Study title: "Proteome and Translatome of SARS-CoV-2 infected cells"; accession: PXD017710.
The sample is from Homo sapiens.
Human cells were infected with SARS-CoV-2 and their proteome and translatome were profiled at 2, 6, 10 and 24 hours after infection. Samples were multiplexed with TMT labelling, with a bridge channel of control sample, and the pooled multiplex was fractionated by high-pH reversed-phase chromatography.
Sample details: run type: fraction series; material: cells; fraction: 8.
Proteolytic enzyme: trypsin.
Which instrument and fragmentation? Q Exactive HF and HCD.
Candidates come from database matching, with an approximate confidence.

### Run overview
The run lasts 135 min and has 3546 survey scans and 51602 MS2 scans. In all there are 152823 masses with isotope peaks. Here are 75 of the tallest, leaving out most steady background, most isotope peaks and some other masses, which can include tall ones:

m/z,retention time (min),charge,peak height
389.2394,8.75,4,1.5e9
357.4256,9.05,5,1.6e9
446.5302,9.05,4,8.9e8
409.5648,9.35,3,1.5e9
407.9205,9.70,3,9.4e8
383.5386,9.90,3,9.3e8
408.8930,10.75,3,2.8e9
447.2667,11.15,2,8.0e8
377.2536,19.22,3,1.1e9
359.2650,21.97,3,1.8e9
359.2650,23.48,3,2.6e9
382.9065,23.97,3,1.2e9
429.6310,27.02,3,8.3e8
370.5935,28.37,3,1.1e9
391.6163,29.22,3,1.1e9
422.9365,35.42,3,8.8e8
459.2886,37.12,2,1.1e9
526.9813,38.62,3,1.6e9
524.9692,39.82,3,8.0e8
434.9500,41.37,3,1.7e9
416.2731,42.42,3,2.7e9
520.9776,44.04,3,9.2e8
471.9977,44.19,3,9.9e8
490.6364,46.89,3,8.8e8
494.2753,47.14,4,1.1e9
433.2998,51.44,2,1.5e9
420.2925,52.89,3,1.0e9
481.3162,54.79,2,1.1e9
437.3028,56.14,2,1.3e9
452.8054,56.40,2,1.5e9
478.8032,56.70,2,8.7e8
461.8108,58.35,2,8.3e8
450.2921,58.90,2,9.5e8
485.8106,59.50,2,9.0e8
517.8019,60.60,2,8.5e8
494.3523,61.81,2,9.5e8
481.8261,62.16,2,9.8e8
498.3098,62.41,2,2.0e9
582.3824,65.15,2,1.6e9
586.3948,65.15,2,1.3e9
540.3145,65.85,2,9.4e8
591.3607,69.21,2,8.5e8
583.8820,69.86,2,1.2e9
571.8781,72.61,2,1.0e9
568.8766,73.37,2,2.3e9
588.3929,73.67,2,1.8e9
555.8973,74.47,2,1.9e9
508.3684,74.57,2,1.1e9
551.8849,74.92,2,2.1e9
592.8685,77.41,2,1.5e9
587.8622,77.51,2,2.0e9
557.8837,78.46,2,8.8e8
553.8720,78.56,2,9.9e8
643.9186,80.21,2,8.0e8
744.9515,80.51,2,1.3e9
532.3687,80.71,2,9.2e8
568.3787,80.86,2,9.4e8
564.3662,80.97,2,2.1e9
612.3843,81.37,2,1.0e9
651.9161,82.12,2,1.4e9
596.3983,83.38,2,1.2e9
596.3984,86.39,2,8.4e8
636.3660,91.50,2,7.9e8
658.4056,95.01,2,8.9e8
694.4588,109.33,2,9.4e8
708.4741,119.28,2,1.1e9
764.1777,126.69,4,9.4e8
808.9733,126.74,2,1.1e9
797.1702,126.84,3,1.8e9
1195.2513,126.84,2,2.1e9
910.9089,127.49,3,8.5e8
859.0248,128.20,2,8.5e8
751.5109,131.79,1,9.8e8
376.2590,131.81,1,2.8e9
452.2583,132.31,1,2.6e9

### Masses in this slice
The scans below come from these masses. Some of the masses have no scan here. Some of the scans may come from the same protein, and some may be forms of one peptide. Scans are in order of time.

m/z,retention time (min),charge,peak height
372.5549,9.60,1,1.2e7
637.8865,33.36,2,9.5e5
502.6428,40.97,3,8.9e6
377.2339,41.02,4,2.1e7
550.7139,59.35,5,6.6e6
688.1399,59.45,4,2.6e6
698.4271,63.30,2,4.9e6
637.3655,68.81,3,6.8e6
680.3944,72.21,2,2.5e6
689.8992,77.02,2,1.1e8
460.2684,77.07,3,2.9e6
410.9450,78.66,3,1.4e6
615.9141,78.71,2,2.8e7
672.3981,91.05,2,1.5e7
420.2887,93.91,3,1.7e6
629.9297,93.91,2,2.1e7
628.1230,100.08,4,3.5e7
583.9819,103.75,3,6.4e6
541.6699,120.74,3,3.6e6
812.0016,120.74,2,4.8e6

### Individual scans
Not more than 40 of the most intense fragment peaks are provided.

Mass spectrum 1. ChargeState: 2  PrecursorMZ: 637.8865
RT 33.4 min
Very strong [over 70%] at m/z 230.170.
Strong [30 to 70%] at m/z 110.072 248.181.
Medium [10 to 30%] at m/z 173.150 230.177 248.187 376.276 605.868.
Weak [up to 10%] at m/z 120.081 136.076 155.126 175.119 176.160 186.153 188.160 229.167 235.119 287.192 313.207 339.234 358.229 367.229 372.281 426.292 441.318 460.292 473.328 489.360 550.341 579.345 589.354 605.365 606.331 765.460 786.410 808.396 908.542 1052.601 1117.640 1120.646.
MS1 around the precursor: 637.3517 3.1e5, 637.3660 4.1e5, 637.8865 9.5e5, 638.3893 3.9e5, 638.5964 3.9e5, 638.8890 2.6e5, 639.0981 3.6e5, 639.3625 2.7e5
What it could be:
1. (+229.16)-HGTNFLK(+229.16) (90%)
Protein: Phospholipase D1 (PLD1, Q13393)
Annotated peaks:
* 110.072 = Imm-H
* 120.081 = Imm-F
* 230.170 = whole tag
* 339.234 = a1+
* 367.229 = b1+
* 376.276 = y1+
* 489.360 = y2+
* 786.410 = b5+
* 908.542 = y6+

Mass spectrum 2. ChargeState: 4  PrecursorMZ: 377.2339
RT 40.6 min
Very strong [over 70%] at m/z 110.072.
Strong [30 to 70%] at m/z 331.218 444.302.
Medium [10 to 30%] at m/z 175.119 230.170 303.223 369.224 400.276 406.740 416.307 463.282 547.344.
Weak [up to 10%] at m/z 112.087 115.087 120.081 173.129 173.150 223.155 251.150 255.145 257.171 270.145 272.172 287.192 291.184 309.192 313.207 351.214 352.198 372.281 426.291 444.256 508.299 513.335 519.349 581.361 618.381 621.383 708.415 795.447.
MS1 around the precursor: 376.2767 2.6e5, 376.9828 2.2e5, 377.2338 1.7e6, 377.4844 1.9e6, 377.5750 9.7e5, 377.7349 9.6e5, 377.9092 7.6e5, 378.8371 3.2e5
What it could be:
1. (+229.16)-TIHLSSIRPPR (99%)
Protein: Staphylococcal nuclease domain-containing protein 1 (SND1, Q7KZF4)
Annotated peaks:
* 110.072 = Imm-H
* 112.087 = Imm-R-NH3
* 175.119 = y1+
* 223.155 = internal-IH-CO
* 230.170 = whole tag
* 251.150 = internal-IH
* 255.145 = y2-NH3+
* 272.172 = y2+
* 291.184 = b3++
* 303.223 = a1+
* 309.192 = y8+++
* 331.218 = b1+
* 351.214 = y3-H2O+
* 352.198 = y3-NH3+
* 369.224 = y3+
* 406.740 = y7++
* 416.307 = a2+
* 426.291 = b2-H2O+
* 444.256 = internal-SSIR
* 444.302 = b2+
* 463.282 = y8++
* 508.299 = y4-NH3+
* 581.361 = b3+
* 621.383 = y5-NH3+
* 708.415 = y6-NH3+
* 795.447 = y7-NH3+

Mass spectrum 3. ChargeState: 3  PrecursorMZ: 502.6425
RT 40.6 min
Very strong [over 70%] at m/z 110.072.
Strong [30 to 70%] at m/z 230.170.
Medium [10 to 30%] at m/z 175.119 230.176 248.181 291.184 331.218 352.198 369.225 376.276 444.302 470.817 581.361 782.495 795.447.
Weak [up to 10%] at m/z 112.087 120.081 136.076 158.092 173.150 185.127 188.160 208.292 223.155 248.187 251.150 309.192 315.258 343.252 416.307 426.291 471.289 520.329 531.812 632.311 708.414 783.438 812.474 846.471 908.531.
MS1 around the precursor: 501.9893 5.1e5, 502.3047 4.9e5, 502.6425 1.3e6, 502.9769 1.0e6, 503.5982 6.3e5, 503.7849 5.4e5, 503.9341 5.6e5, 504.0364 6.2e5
Same neutral mass as scan 2, at another charge and at about the same time. Shared peaks include scan 2's b1+, b2+, b3+, b3++, y1+, y3+ and y8+++.
What it could be:
1. (+229.16)-TIHLSSIRPPR (99%)
Protein: Staphylococcal nuclease domain-containing protein 1 (SND1, Q7KZF4)
Annotated peaks:
* 110.072 = Imm-H
* 112.087 = Imm-R-NH3
* 158.092 = y1-NH3+
* 175.119 = y1+
* 223.155 = internal-IH-CO
* 230.170 = whole tag
* 251.150 = internal-IH
* 291.184 = b3++
* 309.192 = y8+++
* 331.218 = b1+
* 352.198 = y3-NH3+
* 369.225 = y3+
* 416.307 = a2+
* 426.291 = b2-H2O+
* 444.302 = b2+
* 531.812 = y9++
* 581.361 = b3+
* 708.414 = y6-NH3+
* 795.447 = y7-NH3+
* 812.474 = y7+
* 908.531 = y8-NH3+

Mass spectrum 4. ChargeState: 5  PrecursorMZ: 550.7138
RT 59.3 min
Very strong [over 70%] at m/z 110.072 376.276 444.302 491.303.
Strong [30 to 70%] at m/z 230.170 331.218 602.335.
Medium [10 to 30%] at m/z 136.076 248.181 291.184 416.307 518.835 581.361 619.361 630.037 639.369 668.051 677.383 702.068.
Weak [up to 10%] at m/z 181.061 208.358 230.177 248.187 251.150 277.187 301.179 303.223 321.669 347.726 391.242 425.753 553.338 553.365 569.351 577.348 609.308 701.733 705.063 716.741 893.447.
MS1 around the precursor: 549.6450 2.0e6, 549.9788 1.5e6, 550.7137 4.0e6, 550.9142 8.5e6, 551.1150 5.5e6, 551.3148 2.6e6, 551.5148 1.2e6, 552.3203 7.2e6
Against scan 2, the neutral mass is about 1243.63 Da heavier. Recurring here: scan 2's b1+, b2+, b3+ and b3++.
What it could be:
1. (+229.16)-TIHLSSIRPPRLEGENTQDK(+229.16) (99%)
Protein: Staphylococcal nuclease domain-containing protein 1 (SND1, Q7KZF4)
Annotated peaks:
* 110.072 = Imm-H
* 230.170 = whole tag
* 251.150 = internal-IH
* 291.184 = b3++
* 301.179 = y3-H2O++
* 303.223 = a1+
* 331.218 = b1+
* 347.726 = b4++
* 376.276 = y1+
* 391.242 = b5++
* 416.307 = a2+
* 425.753 = b6-H2O++
* 444.302 = b2+
* 491.303 = y2+
* 553.365 = a3+
* 569.351 = b8++
* 577.348 = b13+++
* 581.361 = b3+
* 602.335 = y3-NH3+
* 619.361 = y3+
* 639.369 = b15+++
* 677.383 = b16+++

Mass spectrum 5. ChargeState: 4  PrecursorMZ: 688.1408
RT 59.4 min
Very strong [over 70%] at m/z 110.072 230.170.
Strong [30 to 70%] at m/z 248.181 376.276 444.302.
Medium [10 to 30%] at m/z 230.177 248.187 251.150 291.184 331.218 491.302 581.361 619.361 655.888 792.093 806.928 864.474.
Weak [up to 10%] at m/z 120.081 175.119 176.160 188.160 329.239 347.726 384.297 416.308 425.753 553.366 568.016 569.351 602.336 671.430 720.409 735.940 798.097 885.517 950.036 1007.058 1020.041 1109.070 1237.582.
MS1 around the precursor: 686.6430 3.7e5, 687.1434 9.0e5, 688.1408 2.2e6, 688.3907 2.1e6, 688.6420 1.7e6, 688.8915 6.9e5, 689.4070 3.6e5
The same neutral mass as scan 4, at another charge and at about the same time. Shared peaks include that scan's b2+, b3+, b3++, b4++, b8++, y1+, y2+ and y3+.
What it could be:
1. (+229.16)-TIHLSSIRPPRLEGENTQDK(+229.16) (90%)
Protein: Staphylococcal nuclease domain-containing protein 1 (SND1, Q7KZF4)
Annotated peaks:
* 110.072 = Imm-H
* 230.170 = whole tag
* 251.150 = internal-IH
* 291.184 = b3++
* 331.218 = b1+
* 347.726 = b4++
* 376.276 = y1+
* 416.308 = a2+
* 425.753 = b6-H2O++
* 444.302 = b2+
* 491.302 = y2+
* 553.366 = a3+
* 569.351 = b8++
* 581.361 = b3+
* 602.336 = y3-NH3+
* 619.361 = y3+
* 720.409 = y4+
* 735.940 = b11-NH3++
* 792.093 = b19+++
* 806.928 = y12++
* 885.517 = b14-NH3++
* 950.036 = b15-NH3++
* 1007.058 = b16-NH3++
* 1020.041 = y16-NH3++

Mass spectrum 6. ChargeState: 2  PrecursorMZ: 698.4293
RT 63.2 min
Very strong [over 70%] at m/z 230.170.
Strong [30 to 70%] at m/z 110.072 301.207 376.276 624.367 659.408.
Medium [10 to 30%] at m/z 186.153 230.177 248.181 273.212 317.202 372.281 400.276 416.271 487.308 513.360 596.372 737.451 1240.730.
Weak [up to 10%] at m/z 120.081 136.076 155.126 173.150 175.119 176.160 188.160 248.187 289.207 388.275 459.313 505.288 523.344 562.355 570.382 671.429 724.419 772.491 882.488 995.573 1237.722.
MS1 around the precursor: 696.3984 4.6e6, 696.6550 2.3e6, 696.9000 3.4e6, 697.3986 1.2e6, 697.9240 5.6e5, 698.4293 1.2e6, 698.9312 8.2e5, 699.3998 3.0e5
What it could be:
1. (+229.16)-SVAHLPWK(+229.16) (99%)
Protein: Lipid scramblase CLPTM1L (CLPTM1L, Q96KA5)
Annotated peaks:
* 110.072 = Imm-H
* 230.170 = whole tag
* 289.207 = a1+
* 317.202 = b1+
* 376.276 = y1+
* 388.275 = a2+
* 416.271 = b2+
* 459.313 = a3+
* 487.308 = b3+
* 562.355 = y2+
* 596.372 = a4+
* 624.367 = b4+
* 659.408 = y3+
* 737.451 = b5+
* 772.491 = y4+

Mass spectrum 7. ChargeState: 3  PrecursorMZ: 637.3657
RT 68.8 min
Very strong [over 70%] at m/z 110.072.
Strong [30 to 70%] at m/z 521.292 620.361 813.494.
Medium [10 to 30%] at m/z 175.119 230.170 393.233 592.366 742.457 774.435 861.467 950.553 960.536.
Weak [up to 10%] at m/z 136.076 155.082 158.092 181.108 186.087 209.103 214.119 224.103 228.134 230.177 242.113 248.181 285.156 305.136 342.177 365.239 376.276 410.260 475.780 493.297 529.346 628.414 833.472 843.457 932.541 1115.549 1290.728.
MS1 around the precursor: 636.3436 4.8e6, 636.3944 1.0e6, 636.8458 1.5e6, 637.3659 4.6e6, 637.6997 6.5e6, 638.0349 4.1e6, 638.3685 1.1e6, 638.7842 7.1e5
What it could be:
1. (+229.16)-YQVPGSVHANVQLLR (99%)
Protein: Phospholipase D1 (PLD1, Q13393)
Annotated peaks:
* 110.072 = Imm-H
* 136.076 = Imm-Y
* 155.082 = internal-PG
* 158.092 = y1-NH3+
* 175.119 = y1+
* 181.108 = internal-HA-CO
* 186.087 = internal-AN
* 209.103 = internal-HA
* 214.119 = internal-NV
* 224.103 = internal-PGS-H2O
* 228.134 = internal-QV
* 230.170 = whole tag
* 242.113 = internal-PGS
* 285.156 = internal-ANV
* 342.177 = internal-NVQ
* 365.239 = a1+
* 393.233 = b1+
* 475.780 = y8++
* 493.297 = a2+
* 521.292 = b2+
* 529.346 = y4+
* 592.366 = a3+
* 620.361 = b3+
* 628.414 = y5+
* 742.457 = y6+
* 774.435 = b5+
* 813.494 = y7+
* 833.472 = a6+
* 843.457 = b6-H2O+
* 861.467 = b6+
* 932.541 = a7+
* 950.553 = y8+
* 960.536 = b7+
* 1290.728 = y12+

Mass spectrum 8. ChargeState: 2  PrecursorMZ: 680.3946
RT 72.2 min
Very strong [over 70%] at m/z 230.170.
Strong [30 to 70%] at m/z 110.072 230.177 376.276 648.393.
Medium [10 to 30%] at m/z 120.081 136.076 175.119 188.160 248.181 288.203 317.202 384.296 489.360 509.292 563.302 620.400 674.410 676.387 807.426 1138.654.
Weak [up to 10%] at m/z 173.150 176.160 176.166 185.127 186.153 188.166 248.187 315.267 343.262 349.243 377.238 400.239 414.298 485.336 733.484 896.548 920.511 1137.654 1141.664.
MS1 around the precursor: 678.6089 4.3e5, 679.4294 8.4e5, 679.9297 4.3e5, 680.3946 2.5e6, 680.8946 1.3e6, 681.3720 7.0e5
What it could be:
1. (+229.16)-SM(+15.99)YLMIK(+229.16) (99%)
Protein: Dehydrogenase/reductase SDR family member 6 (BDH2, Q9BUT1)
Annotated peaks:
* 136.076 = Imm-Y
* 230.170 = whole tag
* 317.202 = b1+
* 376.276 = y1+
* 400.239 = b2-CH4SO+
* 489.360 = y2+
* 563.302 = b3-CH4SO+
* 620.400 = y3+
* 648.393 = precursor-CH4SO++
* 676.387 = b4-CH4SO+
* 733.484 = y4+
* 807.426 = b5-CH4SO+
* 896.548 = y5+
* 920.511 = b6-CH4SO+

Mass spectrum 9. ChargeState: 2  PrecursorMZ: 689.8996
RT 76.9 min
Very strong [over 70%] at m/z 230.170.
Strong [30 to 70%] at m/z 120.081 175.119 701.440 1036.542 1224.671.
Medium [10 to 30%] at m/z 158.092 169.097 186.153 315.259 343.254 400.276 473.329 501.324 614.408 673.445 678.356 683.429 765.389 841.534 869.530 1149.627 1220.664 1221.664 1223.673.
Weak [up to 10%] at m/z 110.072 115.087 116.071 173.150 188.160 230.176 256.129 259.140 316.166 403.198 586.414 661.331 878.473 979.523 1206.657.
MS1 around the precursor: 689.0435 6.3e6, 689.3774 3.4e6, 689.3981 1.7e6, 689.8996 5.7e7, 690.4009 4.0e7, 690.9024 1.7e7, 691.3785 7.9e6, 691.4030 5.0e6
What it could be:
1. (+229.16)-LGTLSPAFSTR (99%)
Protein: Staphylococcal nuclease domain-containing protein 1 (SND1, Q7KZF4)
Annotated peaks:
* 120.081 = Imm-F
* 158.092 = y1-NH3+
* 169.097 = internal-PA
* 175.119 = y1+
* 230.170 = whole tag
* 256.129 = internal-SPA
* 259.140 = y2-NH3+
* 315.259 = a1+
* 316.166 = internal-PAF
* 343.254 = b1+
* 400.276 = b2+
* 403.198 = internal-SPAF
* 473.329 = a3+
* 501.324 = b3+
* 586.414 = a4+
* 614.408 = b4+
* 661.331 = y6-NH3+
* 673.445 = a5+
* 678.356 = y6+
* 683.429 = b5-H2O+
* 701.440 = b5+
* 765.389 = y7+
* 841.534 = a7+
* 869.530 = b7+
* 878.473 = y8+
* 979.523 = y9+
* 1036.542 = y10+

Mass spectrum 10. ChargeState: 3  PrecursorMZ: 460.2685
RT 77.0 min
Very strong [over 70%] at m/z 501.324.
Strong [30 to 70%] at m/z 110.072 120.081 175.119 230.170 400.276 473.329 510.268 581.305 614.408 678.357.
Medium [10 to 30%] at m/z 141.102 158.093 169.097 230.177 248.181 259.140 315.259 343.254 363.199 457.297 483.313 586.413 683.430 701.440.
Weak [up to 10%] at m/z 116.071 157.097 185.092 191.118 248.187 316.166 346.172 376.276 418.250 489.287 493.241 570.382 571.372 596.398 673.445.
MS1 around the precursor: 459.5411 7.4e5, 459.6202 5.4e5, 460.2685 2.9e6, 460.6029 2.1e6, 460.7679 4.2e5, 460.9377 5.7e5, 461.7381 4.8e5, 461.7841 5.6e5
Same neutral mass as scan 9, at another charge and at about the same time. Recurring here: that scan's b1+, b2+, b3+, b4+, b5+, y1+ and y6+.
What it could be:
1. (+229.16)-LGTLSPAFSTR (99%)
Protein: Staphylococcal nuclease domain-containing protein 1 (SND1, Q7KZF4)
Annotated peaks:
* 120.081 = Imm-F
* 141.102 = internal-PA-CO
* 157.097 = internal-SP-CO
* 158.093 = y1-NH3+
* 169.097 = internal-PA
* 175.119 = y1+
* 185.092 = internal-SP
* 230.170 = whole tag
* 259.140 = y2-NH3+
* 315.259 = a1+
* 316.166 = internal-PAF
* 343.254 = b1+
* 346.172 = y3-NH3+
* 363.199 = y3+
* 400.276 = b2+
* 473.329 = a3+
* 483.313 = b3-H2O+
* 493.241 = y4-NH3+
* 501.324 = b3+
* 510.268 = y4+
* 581.305 = y5+
* 586.413 = a4+
* 596.398 = b4-H2O+
* 614.408 = b4+
* 673.445 = a5+
* 678.357 = y6+
* 683.430 = b5-H2O+
* 701.440 = b5+

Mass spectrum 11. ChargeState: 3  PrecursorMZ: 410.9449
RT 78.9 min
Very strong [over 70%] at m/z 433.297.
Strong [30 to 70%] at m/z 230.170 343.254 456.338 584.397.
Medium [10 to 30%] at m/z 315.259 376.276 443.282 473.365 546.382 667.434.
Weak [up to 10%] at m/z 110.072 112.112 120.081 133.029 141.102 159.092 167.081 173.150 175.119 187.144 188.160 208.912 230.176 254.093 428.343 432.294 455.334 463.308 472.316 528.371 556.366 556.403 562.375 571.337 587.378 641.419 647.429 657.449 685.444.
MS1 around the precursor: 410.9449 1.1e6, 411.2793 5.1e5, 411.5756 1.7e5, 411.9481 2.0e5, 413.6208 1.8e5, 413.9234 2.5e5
What it could be:
1. (+229.16)-LLQTIGK(+229.16) (99%)
Protein: Tyrosine-protein kinase CSK (CSK, P41240)
Annotated peaks:
* 230.170 = whole tag
* 315.259 = a1+
* 343.254 = b1+
* 376.276 = y1+
* 428.343 = a2+
* 433.297 = y2+
* 456.338 = b2+
* 528.371 = y3-H2O+
* 546.382 = y3+
* 556.403 = a3+
* 584.397 = b3+
* 647.429 = y4+
* 657.449 = a4+
* 667.434 = b4-H2O+
* 685.444 = b4+

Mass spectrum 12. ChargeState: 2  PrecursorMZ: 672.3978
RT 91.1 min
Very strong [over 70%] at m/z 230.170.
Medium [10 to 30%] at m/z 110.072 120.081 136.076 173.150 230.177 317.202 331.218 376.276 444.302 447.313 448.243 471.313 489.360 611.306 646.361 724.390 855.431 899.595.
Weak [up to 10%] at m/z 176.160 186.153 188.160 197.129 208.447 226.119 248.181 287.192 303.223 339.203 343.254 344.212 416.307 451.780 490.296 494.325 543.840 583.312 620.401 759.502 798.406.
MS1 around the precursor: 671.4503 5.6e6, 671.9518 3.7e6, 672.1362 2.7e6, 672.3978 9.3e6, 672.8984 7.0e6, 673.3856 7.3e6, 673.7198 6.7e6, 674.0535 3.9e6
Against scan 8, the neutral mass is about 15.99 Da lighter. Recurring here: that scan's b1+, y1+, y2+ and y3+.
What it could be:
1. (+229.16)-SMYLMIK(+229.16) (99%)
Protein: Dehydrogenase/reductase SDR family member 6 (BDH2, Q9BUT1)
Annotated peaks:
* 136.076 = Imm-Y
* 230.170 = whole tag
* 317.202 = b1+
* 376.276 = y1+
* 448.243 = b2+
* 489.360 = y2+
* 583.312 = a3+
* 611.306 = b3+
* 620.401 = y3+
* 724.390 = b4+
* 855.431 = b5+

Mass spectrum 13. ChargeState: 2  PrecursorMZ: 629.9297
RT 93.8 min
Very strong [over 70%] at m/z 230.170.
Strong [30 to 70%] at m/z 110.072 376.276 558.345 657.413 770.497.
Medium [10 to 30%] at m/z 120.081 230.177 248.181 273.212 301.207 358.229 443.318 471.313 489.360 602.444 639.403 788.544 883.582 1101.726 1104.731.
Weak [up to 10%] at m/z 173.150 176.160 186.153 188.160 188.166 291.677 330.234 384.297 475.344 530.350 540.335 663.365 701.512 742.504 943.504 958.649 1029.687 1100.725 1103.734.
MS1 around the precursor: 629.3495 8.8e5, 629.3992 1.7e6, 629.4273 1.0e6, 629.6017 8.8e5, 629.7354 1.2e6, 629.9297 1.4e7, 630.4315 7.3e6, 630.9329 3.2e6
What it could be:
1. (+229.16)-AGLSVLLK(+229.16) (99%)
Protein: GPI-anchor transamidase component PIGT (PIGT, Q969N2)
Annotated peaks:
* 230.170 = whole tag
* 273.212 = a1+
* 301.207 = b1+
* 330.234 = a2+
* 358.229 = b2+
* 376.276 = y1+
* 443.318 = a3+
* 471.313 = b3+
* 489.360 = y2+
* 530.350 = a4+
* 540.335 = b4-H2O+
* 558.345 = b4+
* 602.444 = y3+
* 639.403 = b5-H2O+
* 657.413 = b5+
* 701.512 = y4+
* 742.504 = a6+
* 770.497 = b6+
* 788.544 = y5+
* 883.582 = b7+
* 958.649 = y7+

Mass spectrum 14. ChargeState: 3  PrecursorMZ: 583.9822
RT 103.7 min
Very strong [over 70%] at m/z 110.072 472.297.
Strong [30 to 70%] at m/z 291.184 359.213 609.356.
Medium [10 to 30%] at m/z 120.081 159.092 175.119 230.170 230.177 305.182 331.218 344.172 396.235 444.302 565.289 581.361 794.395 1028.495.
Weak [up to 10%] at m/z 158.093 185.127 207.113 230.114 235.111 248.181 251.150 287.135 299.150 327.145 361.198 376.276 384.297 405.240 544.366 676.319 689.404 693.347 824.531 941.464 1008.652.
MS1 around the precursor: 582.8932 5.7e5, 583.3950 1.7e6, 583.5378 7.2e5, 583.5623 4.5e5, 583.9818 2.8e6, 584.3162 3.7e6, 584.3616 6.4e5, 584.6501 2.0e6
What it could be:
1. (+229.16)-ELHLSFTQGFWR (99%)
Protein: GPI-anchor transamidase component PIGT (PIGT, Q969N2)
Annotated peaks:
* 110.072 = Imm-H
* 120.081 = Imm-F
* 158.093 = y1-NH3+
* 159.092 = Imm-W
* 175.119 = y1+
* 230.114 = internal-TQ
* 230.170 = whole tag
* 251.150 = internal-LH
* 287.135 = internal-TQG
* 305.182 = b3++
* 331.218 = a1+
* 344.172 = y2-NH3+
* 359.213 = b1+
* 361.198 = y2+
* 396.235 = b5-H2O++
* 405.240 = b5++
* 444.302 = a2+
* 472.297 = b2+
* 565.289 = y4+
* 581.361 = a3+
* 609.356 = b3+
* 676.319 = y5-NH3+
* 693.347 = y5+
* 794.395 = y6+
* 941.464 = y7+
* 1028.495 = y8+

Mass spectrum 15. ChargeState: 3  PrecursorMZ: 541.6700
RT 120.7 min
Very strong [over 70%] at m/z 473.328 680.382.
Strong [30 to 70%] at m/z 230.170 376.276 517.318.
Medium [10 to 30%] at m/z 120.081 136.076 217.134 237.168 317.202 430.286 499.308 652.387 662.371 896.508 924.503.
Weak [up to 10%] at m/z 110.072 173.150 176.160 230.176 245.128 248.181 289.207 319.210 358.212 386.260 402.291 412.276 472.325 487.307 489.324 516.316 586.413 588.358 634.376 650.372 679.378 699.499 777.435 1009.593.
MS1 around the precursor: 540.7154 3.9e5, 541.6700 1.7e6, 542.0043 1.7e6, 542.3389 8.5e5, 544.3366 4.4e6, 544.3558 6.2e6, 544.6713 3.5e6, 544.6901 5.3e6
What it could be:
1. (+229.16)-SLSYPFLLPK(+229.16) (99%)
Protein: Phospholipase D1 (PLD1, Q13393)
Annotated peaks:
* 120.081 = Imm-F
* 136.076 = Imm-Y
* 217.134 = internal-PF-CO
* 230.170 = whole tag
* 237.168 = y2++
* 245.128 = internal-PF
* 289.207 = a1+
* 317.202 = b1+
* 358.212 = internal-PFL
* 376.276 = y1+
* 402.291 = a2+
* 412.276 = b2-H2O+
* 430.286 = b2+
* 473.328 = y2+
* 489.324 = a3+
* 499.308 = b3-H2O+
* 517.318 = b3+
* 586.413 = y3+
* 588.358 = y8-H2O++
* 652.387 = a4+
* 662.371 = b4-H2O+
* 680.382 = b4+
* 699.499 = y4+
* 777.435 = b5+
* 896.508 = a6+
* 924.503 = b6+

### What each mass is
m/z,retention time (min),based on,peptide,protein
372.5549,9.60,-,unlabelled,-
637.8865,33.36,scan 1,(+229.16)-HGTNFLK(+229.16),PLD1
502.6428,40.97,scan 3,(+229.16)-TIHLSSIRPPR,SND1
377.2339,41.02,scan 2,(+229.16)-TIHLSSIRPPR,SND1
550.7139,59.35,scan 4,(+229.16)-TIHLSSIRPPRLEGENTQDK(+229.16),SND1
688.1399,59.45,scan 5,(+229.16)-TIHLSSIRPPRLEGENTQDK(+229.16),SND1
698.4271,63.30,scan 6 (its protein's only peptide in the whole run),(+229.16)-SVAHLPWK(+229.16),CLPTM1L (rests on one peptide)
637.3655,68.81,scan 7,(+229.16)-YQVPGSVHANVQLLR,PLD1
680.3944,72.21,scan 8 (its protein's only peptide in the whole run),(+229.16)-SM(+15.99)YLMIK(+229.16),BDH2 (rests on one peptide)
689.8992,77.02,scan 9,(+229.16)-LGTLSPAFSTR,SND1
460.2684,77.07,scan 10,(+229.16)-LGTLSPAFSTR,SND1
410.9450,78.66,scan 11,(+229.16)-LLQTIGK(+229.16),CSK
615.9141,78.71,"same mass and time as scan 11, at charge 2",(+229.16)-LLQTIGK(+229.16),CSK
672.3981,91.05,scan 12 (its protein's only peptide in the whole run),(+229.16)-SMYLMIK(+229.16),BDH2 (rests on one peptide)
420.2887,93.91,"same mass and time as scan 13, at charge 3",(+229.16)-AGLSVLLK(+229.16),PIGT
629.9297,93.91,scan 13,(+229.16)-AGLSVLLK(+229.16),PIGT
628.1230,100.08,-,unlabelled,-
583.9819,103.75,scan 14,(+229.16)-ELHLSFTQGFWR,PIGT
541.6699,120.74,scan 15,(+229.16)-SLSYPFLLPK(+229.16),PLD1
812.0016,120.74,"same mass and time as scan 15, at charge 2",(+229.16)-SLSYPFLLPK(+229.16),PLD1

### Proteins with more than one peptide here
- Scans 1, 7 and 15: 3 peptides of Phospholipase D1 (PLD1, Q13393). These scans cover residues 330-336, 713-722 and 732-746 of its 1074 residues.
- Scans 2, 3, 4, 5, 9 and 10: 3 peptides of Staphylococcal nuclease domain-containing protein 1 (SND1, Q7KZF4). These scans cover residues 367-386 and 777-787 of its 910 residues.
- Scans 13 and 14: 2 peptides of GPI-anchor transamidase component PIGT (PIGT, Q969N2). These scans cover residues 84-95 and 199-206 of its 578 residues.